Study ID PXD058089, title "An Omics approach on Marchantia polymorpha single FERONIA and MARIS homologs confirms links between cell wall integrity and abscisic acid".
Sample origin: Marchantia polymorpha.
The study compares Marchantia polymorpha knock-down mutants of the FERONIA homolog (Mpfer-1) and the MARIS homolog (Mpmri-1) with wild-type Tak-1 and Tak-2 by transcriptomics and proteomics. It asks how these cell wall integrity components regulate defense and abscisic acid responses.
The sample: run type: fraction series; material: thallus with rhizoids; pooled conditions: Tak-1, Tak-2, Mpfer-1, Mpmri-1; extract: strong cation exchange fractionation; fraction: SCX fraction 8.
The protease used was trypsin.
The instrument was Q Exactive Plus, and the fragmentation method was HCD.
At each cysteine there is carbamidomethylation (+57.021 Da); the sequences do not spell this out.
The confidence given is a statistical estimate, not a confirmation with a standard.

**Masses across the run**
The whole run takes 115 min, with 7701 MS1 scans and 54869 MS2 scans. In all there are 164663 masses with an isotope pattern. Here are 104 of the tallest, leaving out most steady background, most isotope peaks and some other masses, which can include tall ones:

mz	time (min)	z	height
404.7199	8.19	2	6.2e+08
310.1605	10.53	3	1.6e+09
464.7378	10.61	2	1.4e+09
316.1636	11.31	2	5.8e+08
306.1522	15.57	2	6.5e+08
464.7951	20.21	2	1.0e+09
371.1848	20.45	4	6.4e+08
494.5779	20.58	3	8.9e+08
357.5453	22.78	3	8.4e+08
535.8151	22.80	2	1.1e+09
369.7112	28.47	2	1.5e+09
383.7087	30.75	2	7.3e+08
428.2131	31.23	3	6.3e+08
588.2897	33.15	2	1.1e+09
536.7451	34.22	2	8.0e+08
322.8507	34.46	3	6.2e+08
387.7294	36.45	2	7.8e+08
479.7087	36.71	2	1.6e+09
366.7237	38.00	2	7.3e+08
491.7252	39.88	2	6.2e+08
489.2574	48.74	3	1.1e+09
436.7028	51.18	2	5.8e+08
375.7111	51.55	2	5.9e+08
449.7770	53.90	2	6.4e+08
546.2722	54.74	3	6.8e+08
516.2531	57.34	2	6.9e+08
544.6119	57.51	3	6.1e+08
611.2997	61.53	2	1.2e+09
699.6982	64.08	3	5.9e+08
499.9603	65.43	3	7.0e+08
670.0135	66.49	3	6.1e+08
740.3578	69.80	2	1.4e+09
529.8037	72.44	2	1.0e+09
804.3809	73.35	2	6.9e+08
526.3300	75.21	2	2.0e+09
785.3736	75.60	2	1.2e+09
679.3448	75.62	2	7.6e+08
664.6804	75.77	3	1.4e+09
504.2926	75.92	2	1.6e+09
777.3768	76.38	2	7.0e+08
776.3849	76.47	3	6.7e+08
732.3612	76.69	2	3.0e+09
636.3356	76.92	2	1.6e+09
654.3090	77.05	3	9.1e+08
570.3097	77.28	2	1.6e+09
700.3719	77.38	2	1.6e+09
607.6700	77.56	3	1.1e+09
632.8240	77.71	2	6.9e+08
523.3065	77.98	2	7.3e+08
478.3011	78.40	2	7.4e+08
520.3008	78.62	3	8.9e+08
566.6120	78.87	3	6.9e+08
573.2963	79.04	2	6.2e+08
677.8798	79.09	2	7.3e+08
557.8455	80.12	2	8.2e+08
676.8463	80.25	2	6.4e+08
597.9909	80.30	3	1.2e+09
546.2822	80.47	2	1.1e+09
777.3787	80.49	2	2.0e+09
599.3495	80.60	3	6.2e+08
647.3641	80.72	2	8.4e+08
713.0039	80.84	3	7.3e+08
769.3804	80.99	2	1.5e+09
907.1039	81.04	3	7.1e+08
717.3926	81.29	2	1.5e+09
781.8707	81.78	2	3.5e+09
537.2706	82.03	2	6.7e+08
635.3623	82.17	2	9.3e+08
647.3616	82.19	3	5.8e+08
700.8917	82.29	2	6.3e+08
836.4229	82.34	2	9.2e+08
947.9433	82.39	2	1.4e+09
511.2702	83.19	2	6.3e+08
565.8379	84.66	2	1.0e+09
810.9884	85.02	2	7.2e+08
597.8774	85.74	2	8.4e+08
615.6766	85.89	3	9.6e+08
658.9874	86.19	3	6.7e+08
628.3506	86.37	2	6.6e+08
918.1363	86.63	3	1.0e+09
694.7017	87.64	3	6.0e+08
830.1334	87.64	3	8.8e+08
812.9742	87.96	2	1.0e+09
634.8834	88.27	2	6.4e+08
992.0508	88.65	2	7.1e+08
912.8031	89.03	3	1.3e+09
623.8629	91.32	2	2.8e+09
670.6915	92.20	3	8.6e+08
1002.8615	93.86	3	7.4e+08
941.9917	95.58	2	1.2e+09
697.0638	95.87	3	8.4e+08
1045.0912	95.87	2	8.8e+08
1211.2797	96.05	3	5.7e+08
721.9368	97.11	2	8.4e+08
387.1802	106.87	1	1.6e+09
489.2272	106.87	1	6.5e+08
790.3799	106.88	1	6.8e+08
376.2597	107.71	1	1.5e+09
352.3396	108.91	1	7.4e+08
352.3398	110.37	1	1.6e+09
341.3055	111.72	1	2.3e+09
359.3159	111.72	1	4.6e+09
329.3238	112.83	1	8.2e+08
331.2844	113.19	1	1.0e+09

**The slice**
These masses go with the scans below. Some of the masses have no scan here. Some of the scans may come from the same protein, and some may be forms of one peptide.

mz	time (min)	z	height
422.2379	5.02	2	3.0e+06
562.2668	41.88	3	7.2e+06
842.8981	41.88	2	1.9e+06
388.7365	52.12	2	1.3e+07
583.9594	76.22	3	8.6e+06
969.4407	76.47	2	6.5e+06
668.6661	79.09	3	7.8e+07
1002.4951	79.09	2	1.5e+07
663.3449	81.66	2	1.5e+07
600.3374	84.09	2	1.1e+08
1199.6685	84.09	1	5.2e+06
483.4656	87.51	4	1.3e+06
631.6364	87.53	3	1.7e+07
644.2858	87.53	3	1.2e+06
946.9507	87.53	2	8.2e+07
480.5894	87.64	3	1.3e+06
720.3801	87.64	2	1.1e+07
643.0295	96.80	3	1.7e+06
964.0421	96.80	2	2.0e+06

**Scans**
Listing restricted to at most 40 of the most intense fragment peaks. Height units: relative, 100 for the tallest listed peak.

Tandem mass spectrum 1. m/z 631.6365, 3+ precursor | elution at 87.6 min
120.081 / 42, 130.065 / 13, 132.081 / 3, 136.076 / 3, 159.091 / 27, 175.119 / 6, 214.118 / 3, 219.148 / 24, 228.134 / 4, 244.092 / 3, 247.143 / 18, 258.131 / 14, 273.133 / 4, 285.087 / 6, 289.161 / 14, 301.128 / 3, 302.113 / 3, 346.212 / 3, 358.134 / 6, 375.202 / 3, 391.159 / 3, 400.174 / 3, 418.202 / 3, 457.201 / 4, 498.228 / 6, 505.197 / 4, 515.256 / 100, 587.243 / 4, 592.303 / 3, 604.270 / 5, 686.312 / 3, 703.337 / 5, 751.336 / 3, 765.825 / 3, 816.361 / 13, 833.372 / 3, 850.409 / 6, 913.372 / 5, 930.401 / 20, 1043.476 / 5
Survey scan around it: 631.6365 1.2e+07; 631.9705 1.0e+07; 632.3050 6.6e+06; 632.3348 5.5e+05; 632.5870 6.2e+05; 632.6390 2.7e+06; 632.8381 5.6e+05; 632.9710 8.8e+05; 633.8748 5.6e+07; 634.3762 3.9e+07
Proposed peptide: VFVNDQFLNWDPENR (confidence 99%)
Source protein: phosphoenolpyruvate carboxykinase (ATP) (AXG93_2351s1120, A0A176W4S7)
Peak assignments:
515.256,y4+
120.081,imm(F)
159.091,imm(W)
219.148,a2+
930.401,y7+
247.143,b2+
289.161,y2+
258.131,y4++
816.361,y6+
850.409,b7+
498.228,y4-NH3+
358.134,internal-NDQ
175.119,y1+
703.337,b6+
1043.476,y8+
913.372,y7-NH3+
228.134,internal-LN
273.133,internal-NW-CO
457.201,internal-VNDQ
301.128,internal-NW
418.202,y3+
686.312,b6-NH3+
833.372,b7-NH3+
302.113,internal-WD
375.202,internal-FLN
400.174,y6-NH3++
346.212,b3+
214.118,internal-VN
244.092,internal-DQ
391.159,internal-DQF
765.825,y12-NH3++

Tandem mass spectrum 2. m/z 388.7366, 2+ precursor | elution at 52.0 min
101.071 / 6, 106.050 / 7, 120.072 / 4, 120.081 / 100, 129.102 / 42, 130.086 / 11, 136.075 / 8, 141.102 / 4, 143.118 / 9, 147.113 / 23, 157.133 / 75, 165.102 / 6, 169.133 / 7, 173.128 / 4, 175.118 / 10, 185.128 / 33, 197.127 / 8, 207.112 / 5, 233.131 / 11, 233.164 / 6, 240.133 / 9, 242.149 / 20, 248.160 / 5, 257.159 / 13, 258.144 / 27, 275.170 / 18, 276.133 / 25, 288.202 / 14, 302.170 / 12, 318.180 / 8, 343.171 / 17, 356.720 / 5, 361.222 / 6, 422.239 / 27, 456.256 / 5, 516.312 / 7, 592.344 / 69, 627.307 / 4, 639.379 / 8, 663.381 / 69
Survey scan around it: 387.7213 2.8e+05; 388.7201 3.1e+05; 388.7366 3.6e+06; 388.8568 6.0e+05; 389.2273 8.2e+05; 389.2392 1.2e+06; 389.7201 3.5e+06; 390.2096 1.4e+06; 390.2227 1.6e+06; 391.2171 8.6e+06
Proposed peptide: LAGLFQK (confidence 99%)
Source protein: phosphoenolpyruvate carboxykinase (ATP) (AXG93_2351s1120, A0A176W4S7)
Peak assignments:
120.081,imm(F)
157.133,a2+
592.344,y5+
663.381,y6+
129.102,y1-H2O+
185.128,b2+
258.144,y2-NH3+
422.239,y3+
276.133,internal-FQ
147.113,y1+
242.149,b3+
275.170,y2+
257.159,y2-H2O+
130.086,y1-NH3+
318.180,internal-GLF
101.071,imm(Q)

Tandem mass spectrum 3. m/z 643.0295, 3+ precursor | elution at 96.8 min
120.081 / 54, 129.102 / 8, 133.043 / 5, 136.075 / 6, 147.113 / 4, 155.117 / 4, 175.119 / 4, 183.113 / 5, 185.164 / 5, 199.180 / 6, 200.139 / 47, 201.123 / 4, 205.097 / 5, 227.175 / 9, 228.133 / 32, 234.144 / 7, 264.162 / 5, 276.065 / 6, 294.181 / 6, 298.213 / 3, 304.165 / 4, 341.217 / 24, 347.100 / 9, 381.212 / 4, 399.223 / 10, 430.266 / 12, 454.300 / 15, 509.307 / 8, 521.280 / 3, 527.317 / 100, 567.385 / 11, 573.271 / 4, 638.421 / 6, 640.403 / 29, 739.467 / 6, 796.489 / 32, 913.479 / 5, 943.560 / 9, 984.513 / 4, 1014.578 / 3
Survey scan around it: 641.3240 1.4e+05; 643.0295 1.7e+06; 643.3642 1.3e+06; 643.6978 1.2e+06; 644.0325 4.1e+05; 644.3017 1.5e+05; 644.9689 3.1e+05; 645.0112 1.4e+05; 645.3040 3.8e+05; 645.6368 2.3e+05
Proposed peptide: NIILLACDAFGVLPPVSK (confidence 99%)
Source protein: phosphoenolpyruvate carboxykinase (ATP) (AXG93_2351s1120, A0A176W4S7)
Peak assignments:
527.317,y5+
120.081,imm(F)
200.139,a2+
796.489,y8+
228.133,b2+
640.403,y6+
341.217,b3+
454.300,b4+
430.266,y4+
567.385,b5+
227.175,internal-II
943.560,y9+
347.100,internal-ACD
509.307,y5-H2O+
129.102,y1-H2O+
234.144,y2+
199.180,internal-II-CO
739.467,y7+
294.181,internal-PPV
276.065,internal-CD
638.421,b6+
264.162,y5++
913.479,b8+
133.043,imm(C(cam))
205.097,internal-FG
147.113,y1+
984.513,b9+
304.165,internal-FGV
381.212,internal-PPVS
298.213,internal-LLA

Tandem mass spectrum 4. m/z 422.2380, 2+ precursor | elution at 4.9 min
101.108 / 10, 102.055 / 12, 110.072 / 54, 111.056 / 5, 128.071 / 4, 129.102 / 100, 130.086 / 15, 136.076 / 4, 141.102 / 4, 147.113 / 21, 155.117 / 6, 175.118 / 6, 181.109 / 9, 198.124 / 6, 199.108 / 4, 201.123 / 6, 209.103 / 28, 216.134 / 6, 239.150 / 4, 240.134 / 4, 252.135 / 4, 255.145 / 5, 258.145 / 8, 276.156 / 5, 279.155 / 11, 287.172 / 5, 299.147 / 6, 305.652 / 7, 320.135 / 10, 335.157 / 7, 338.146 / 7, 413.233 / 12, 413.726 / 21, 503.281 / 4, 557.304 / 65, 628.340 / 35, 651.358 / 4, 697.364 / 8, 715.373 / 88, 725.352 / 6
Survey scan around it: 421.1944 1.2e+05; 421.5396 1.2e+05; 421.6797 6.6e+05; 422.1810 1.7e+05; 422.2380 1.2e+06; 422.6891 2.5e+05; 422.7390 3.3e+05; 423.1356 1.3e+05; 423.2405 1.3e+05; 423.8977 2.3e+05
Proposed peptide: KSAPSTPR (confidence 99%)
Source protein: phosphoenolpyruvate carboxykinase (ATP) (AXG93_2351s1120, A0A176W4S7)
Peak assignments:
715.373,y7+
557.304,y5+
628.340,y6+
413.726,p-NH3++
413.233,p-H2O++
279.155,y5++
101.108,a1+
697.364,y7-H2O+
198.124,b2-H2O+
216.134,b2+
175.118,y1+
287.172,b3+
255.145,y2-NH3+
199.108,b2-NH3+

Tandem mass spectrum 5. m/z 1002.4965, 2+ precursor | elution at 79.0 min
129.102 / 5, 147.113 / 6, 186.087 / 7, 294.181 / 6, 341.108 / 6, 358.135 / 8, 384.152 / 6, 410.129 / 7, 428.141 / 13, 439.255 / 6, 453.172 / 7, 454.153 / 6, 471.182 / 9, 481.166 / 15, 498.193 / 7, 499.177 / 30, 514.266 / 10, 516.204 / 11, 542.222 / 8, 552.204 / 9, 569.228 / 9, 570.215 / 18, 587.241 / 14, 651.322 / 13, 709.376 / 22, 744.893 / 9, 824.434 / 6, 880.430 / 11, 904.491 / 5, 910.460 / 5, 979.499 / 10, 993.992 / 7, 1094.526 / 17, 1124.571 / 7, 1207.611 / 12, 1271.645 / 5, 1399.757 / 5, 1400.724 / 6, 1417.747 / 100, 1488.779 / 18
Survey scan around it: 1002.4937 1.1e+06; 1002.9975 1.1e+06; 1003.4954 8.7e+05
Proposed peptide: ANGDSAAPLLDVTQHGYFK (confidence 98%)
Source protein: phosphoserine transaminase (AXG93_4368s2020, A0A176VZU4)
Peak assignments:
1417.747,y12+
499.177,b6-NH3+
709.376,y12++
1488.779,y13+
570.215,b7-NH3+
1094.526,y9+
587.241,b7+
651.322,y5+
428.141,b5-NH3+
1207.611,y10+
880.430,y7+
516.204,b6+
514.266,y4+
979.499,y8+
744.893,y13++
569.228,b7-H2O+
358.135,b4+
498.193,b6-H2O+
186.087,b2+
294.181,y2+
439.255,internal-PLLD
1400.724,y12-NH3+
147.113,y1+
341.108,b4-NH3+
910.460,b10+
129.102,y1-H2O+

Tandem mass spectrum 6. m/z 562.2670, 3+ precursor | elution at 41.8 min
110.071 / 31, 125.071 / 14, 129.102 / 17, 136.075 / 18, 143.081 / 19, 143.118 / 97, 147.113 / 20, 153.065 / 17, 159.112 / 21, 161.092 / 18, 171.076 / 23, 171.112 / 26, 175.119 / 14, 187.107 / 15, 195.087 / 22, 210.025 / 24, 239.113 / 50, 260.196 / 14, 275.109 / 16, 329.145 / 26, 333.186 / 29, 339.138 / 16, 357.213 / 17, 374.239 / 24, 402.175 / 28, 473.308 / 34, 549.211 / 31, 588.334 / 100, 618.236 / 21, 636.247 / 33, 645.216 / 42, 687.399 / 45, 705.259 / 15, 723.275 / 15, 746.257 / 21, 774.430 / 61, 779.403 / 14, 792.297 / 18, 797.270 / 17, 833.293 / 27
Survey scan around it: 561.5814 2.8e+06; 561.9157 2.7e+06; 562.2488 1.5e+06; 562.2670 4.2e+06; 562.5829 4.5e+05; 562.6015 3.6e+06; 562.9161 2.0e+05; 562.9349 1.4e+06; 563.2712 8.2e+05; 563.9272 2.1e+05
Proposed peptide: THYM[+15.9949]SSSTSVDVNLK (confidence 99%)
Source protein: phosphoenolpyruvate carboxykinase (ATP) (AXG93_2351s1120, A0A176W4S7)
Peak assignments:
588.334,y5+
774.430,y7+
239.113,b2+
687.399,y6+
473.308,y4+
636.247,b5+
110.071,imm(H)
549.211,b4+
402.175,b3+
329.145,internal-DVN
374.239,y3+
618.236,b5-H2O+
159.112,internal-SV-CO
147.113,y1+
792.297,b7-H2O+
136.075,imm(Y)
129.102,y1-H2O+
357.213,y3-NH3+
275.109,b4++
705.259,b6-H2O+
723.275,b6+
187.107,internal-SV
260.196,y2+

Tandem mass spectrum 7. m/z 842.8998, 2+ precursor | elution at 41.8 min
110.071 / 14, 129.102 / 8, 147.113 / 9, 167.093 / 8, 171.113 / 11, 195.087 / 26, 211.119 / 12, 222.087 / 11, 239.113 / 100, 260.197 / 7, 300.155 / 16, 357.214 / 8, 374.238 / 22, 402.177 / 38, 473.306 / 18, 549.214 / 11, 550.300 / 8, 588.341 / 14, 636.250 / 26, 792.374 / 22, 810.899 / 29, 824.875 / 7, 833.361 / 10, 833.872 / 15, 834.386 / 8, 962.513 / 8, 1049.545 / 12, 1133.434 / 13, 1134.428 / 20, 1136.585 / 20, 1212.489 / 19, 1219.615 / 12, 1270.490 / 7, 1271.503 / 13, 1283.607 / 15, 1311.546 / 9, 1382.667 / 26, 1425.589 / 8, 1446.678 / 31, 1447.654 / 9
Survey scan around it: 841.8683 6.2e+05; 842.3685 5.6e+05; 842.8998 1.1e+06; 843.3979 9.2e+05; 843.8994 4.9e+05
Same neutral mass as scan 6, in a different charge state and at about the same time. Recurring here: that scan's b3+, b4+, b5+, y1+, y2+, y3+, y4+ and y5+.
Proposed peptide: THYM[+15.9949]SSSTSVDVNLK (confidence 99%)
Source protein: phosphoenolpyruvate carboxykinase (ATP) (AXG93_2351s1120, A0A176W4S7)
Peak assignments:
239.113,b2+
402.177,b3+
1446.678,y13+
810.899,p-CH4SO++
636.250,b5+
374.238,y3+
792.374,y14++
1136.585,y11+
1212.489,b11+
473.306,y4+
1283.607,y12+
588.341,y5+
110.071,imm(H)
211.119,a2+
1049.545,y10+
1219.615,y12-CH4SO+
549.214,b4+
147.113,y1+
1311.546,b12+
962.513,y9+
1425.589,b13+
129.102,y1-H2O+
357.214,y3-NH3+
834.386,p-NH3++
260.197,y2+

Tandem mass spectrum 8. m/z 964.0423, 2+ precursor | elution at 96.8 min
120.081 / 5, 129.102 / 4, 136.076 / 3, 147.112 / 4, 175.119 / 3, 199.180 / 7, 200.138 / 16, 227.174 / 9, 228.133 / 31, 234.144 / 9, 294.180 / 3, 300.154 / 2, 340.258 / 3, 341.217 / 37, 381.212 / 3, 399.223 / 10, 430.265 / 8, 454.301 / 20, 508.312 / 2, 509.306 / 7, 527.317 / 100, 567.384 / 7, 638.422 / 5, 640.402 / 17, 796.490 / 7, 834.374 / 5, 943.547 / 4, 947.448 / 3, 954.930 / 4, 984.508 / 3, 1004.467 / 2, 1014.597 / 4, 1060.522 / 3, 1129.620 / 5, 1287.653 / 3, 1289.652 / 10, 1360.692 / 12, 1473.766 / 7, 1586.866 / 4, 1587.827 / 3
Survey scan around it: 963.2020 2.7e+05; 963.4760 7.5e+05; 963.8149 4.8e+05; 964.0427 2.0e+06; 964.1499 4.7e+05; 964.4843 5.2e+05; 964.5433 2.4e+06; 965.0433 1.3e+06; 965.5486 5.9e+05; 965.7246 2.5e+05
The same neutral mass as scan 3, in a different charge state and at about the same time. Shared peaks include scan 3's b6+, b9+, y1+, y2+, y4+, y5+, y6+ and y8+.
Proposed peptide: NIILLACDAFGVLPPVSK (confidence 99%)
Source protein: phosphoenolpyruvate carboxykinase (ATP) (AXG93_2351s1120, A0A176W4S7)
Peak assignments:
527.317,y5+
341.217,b3+
228.133,b2+
454.301,b4+
640.402,y6+
200.138,a2+
1360.692,y13+
1289.652,y12+
227.174,internal-II
234.144,y2+
430.265,y4+
199.180,internal-II-CO
796.490,y8+
1473.766,y14+
567.384,b5+
509.306,y5-H2O+
120.081,imm(F)
638.422,b6+
1129.620,y11+
1586.866,y15+
147.112,y1+
1014.597,y10+
129.102,y1-H2O+
984.508,b9+
294.180,internal-PPV
381.212,internal-PPVS
340.258,internal-IIL

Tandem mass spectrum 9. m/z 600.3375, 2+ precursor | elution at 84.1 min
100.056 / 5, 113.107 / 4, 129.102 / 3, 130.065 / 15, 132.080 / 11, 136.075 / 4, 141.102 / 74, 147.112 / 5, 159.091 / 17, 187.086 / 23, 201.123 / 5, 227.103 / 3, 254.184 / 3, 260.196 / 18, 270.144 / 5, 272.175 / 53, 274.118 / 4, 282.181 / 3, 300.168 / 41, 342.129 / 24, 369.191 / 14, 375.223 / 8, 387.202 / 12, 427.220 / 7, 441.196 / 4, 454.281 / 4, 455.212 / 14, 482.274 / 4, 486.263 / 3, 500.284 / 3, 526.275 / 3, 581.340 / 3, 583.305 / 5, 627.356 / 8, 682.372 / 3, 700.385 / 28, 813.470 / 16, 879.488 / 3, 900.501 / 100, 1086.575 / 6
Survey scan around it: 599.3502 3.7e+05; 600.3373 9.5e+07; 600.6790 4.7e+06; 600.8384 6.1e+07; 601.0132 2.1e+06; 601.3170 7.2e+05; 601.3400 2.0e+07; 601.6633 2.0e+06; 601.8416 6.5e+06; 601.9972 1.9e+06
Proposed peptide: LWSLVPEDIK (confidence 99%)
Source protein: phosphoserine transaminase (AXG93_4368s2020, A0A176VZU4)
Peak assignments:
900.501,y8+
272.175,a2+
300.168,b2+
700.385,y6+
342.129,internal-PED
260.196,y2+
159.091,imm(W)
813.470,y7+
369.191,b3-H2O+
455.212,internal-PEDI
387.202,b3+
375.223,y3+
1086.575,y9+
147.112,y1+
583.305,y5-H2O+
201.123,internal-SL
482.274,b4-H2O+
274.118,internal-WS
441.196,internal-VPED
129.102,y1-H2O+
500.284,b4+
227.103,internal-PE
581.340,b5-H2O+
682.372,y6-H2O+

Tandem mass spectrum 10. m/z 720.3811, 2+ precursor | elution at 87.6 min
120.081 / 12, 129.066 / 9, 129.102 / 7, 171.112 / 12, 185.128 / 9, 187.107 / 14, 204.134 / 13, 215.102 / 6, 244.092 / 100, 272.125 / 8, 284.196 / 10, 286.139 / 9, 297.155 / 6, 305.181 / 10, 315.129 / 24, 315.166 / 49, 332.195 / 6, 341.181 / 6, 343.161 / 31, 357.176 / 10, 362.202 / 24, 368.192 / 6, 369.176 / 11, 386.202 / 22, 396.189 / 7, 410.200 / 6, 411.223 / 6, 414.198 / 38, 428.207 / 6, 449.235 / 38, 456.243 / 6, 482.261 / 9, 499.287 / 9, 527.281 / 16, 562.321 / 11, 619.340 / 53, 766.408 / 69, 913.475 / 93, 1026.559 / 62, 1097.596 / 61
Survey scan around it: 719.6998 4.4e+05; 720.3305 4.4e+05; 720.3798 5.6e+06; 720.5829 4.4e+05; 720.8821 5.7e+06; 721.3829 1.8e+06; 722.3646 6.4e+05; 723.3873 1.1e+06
Proposed peptide: AGDVALFFGLSGTGK (confidence 99%)
Source protein: phosphoenolpyruvate carboxykinase (ATP) (AXG93_2351s1120, A0A176W4S7)
Peak assignments:
244.092,b3+
913.475,y9+
766.408,y8+
1026.559,y10+
1097.596,y11+
619.340,y7+
315.166,a4+
449.235,y5+
414.198,b5+
343.161,b4+
362.202,y4+
386.202,a5+
527.281,b6+
187.107,y2-NH3+
204.134,y2+
120.081,imm(F)
171.112,internal-VA
562.321,y6+
305.181,y3+
284.196,internal-VAL
286.139,internal-DVA
499.287,a6+
129.066,b2+
185.128,internal-AL
272.125,internal-GDV
129.102,y1-H2O+
396.189,b5-H2O+
215.102,internal-DV
332.195,internal-ALF

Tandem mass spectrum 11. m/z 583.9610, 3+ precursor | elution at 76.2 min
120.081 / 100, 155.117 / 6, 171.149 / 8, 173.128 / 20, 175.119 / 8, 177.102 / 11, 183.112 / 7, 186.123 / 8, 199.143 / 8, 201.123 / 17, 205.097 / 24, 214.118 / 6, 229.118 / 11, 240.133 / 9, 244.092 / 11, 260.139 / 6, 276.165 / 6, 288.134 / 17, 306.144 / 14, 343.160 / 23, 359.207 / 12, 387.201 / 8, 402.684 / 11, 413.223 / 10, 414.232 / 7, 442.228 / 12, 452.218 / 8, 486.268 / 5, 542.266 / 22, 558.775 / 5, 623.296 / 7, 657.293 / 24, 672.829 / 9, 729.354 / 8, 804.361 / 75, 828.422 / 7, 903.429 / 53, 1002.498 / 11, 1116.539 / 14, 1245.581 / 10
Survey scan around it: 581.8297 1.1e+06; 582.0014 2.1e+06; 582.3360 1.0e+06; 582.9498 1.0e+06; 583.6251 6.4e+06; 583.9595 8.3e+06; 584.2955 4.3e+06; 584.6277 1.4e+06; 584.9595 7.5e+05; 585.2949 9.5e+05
Proposed peptide: FGTVVENVVFDEHTR isolated at M+1 (confidence 99%)
Source protein: phosphoenolpyruvate carboxykinase (ATP) (AXG93_2351s1120, A0A176W4S7)
Peak assignments:
120.081,imm(F)
804.361,y6+
903.429,y7+
205.097,b2+
657.293,y5+
343.160,internal-VEN
542.266,y4+
173.128,internal-TV-CO
201.123,internal-TV
288.134,b3-H2O+
1116.539,y9+
306.144,b3+
442.228,internal-VVEN
244.092,internal-EN
229.118,internal-VE
177.102,a2+
1002.498,y8+
402.684,y6++
413.223,y3+
1245.581,y10+
672.829,y11++
175.119,y1+
387.201,b4-H2O+
452.218,y7++
729.354,b7-H2O+
186.123,internal-NV-CO
171.149,internal-VV-CO
199.143,internal-VV
623.296,y10++
828.422,b8-H2O+
183.112,internal-TV-H2O
276.165,y2+
214.118,internal-NV
558.775,y9++
486.268,b5-H2O+

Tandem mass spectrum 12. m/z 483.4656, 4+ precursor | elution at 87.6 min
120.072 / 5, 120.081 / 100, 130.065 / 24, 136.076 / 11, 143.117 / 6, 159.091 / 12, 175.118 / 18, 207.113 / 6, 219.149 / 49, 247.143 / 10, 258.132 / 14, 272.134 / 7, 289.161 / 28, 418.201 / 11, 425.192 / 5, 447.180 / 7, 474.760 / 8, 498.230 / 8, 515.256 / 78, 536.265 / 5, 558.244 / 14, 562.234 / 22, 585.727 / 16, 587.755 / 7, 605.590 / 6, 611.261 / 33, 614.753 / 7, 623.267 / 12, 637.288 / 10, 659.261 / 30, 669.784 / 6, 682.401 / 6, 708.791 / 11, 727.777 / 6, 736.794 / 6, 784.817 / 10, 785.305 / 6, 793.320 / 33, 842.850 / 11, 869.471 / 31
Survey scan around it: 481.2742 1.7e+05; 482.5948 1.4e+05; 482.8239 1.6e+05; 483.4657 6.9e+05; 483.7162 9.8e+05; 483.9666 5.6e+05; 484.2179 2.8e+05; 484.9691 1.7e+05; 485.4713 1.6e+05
Relative to scan 1, this peptide measures about 37.95 Da heavier. Shared peaks include scan 1's b2+, y1+, y2+, y3+, y4+ and y4++.
Proposed peptide: VFVNDQFLNWDPENR, carrying a calcium ion in place of two protons (+37.947 Da) at an undetermined site (confidence 90%)
Source protein: phosphoenolpyruvate carboxykinase (ATP) (AXG93_2351s1120, A0A176W4S7)
Peak assignments:
120.081,imm(F)
515.256,y4+
219.149,a2+
793.320,y12++
289.161,y2+
175.118,y1+
258.132,y4++
159.091,imm(W)
418.201,y3+
842.850,y13++
247.143,b2+
498.230,y4-NH3+
614.753,y9++
272.134,y2-NH3+
727.777,y11-NH3++
669.784,y10-H2O++

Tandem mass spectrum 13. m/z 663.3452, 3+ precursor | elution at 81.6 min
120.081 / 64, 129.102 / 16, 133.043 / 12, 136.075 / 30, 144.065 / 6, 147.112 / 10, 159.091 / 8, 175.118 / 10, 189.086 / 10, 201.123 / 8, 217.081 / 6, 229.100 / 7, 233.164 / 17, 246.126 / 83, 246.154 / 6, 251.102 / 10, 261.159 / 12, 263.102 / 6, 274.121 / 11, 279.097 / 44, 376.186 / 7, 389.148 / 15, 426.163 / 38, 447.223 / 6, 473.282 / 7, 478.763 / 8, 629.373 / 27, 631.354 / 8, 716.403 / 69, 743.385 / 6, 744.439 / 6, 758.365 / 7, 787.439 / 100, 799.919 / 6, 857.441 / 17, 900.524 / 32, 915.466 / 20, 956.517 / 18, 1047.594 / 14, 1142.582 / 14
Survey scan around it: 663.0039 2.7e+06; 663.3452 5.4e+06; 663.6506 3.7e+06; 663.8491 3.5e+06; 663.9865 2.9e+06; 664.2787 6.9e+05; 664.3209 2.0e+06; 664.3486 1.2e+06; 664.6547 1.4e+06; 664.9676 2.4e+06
Proposed peptide: CIDLSQKGEPDIWNAIK isolated at M+1 (confidence 90%)
Source protein: phosphoenolpyruvate carboxykinase (ATP) (AXG93_2351s1120, A0A176W4S7)
Peak assignments:
246.126,a2+
956.517,y8+
857.441,y15++
129.102,y1-H2O+
389.148,b3+
1142.582,y10+
133.043,a1+
274.121,b2+
147.112,y1+
478.763,y8++
631.354,y5+
159.091,imm(W)
743.385,y13++
744.439,y6+

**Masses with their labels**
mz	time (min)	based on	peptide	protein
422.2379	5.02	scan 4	KSAPSTPR	phosphoenolpyruvate carboxykinase (ATP) (A0A176W4S7)
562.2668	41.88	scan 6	THYM[+15.9949]SSSTSVDVNLK	phosphoenolpyruvate carboxykinase (ATP) (A0A176W4S7)
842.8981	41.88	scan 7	THYM[+15.9949]SSSTSVDVNLK	phosphoenolpyruvate carboxykinase (ATP) (A0A176W4S7)
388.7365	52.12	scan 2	LAGLFQK	phosphoenolpyruvate carboxykinase (ATP) (A0A176W4S7)
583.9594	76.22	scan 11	FGTVVENVVFDEHTR isolated at M+1	phosphoenolpyruvate carboxykinase (ATP) (A0A176W4S7)
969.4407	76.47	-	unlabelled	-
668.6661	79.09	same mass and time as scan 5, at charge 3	ANGDSAAPLLDVTQHGYFK	phosphoserine transaminase (A0A176VZU4)
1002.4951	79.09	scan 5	ANGDSAAPLLDVTQHGYFK	phosphoserine transaminase (A0A176VZU4)
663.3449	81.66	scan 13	CIDLSQKGEPDIWNAIK isolated at M+1	phosphoenolpyruvate carboxykinase (ATP) (A0A176W4S7)
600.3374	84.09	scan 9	LWSLVPEDIK	phosphoserine transaminase (A0A176VZU4)
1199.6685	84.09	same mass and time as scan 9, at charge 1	LWSLVPEDIK	phosphoserine transaminase (A0A176VZU4)
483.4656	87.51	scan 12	VFVNDQFLNWDPENR, carrying a calcium ion in place of two protons (+37.947 Da) at an undetermined site	phosphoenolpyruvate carboxykinase (ATP) (A0A176W4S7)
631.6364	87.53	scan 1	VFVNDQFLNWDPENR	phosphoenolpyruvate carboxykinase (ATP) (A0A176W4S7)
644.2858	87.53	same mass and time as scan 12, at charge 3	VFVNDQFLNWDPENR, carrying a calcium ion in place of two protons (+37.947 Da) at an undetermined site	phosphoenolpyruvate carboxykinase (ATP) (A0A176W4S7)
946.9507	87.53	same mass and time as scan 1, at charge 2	VFVNDQFLNWDPENR	phosphoenolpyruvate carboxykinase (ATP) (A0A176W4S7)
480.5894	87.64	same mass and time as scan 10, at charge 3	AGDVALFFGLSGTGK	phosphoenolpyruvate carboxykinase (ATP) (A0A176W4S7)
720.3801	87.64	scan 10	AGDVALFFGLSGTGK	phosphoenolpyruvate carboxykinase (ATP) (A0A176W4S7)
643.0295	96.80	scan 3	NIILLACDAFGVLPPVSK	phosphoenolpyruvate carboxykinase (ATP) (A0A176W4S7)
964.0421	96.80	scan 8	NIILLACDAFGVLPPVSK	phosphoenolpyruvate carboxykinase (ATP) (A0A176W4S7)

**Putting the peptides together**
- Scans 1, 2, 3, 4, 6, 7, 8, 10, 11, 12 and 13: 8 peptides of phosphoenolpyruvate carboxykinase (ATP) (AXG93_2351s1120, A0A176W4S7). These scans cover residues 231-238, 407-421, 471-485, 593-607, 642-673, 709-726 and 870-876 of its 904 residues.
- Scans 5 and 9: 2 peptides of phosphoserine transaminase (AXG93_4368s2020, A0A176VZU4). These scans cover residues 78-87 and 90-108 of its 692 residues.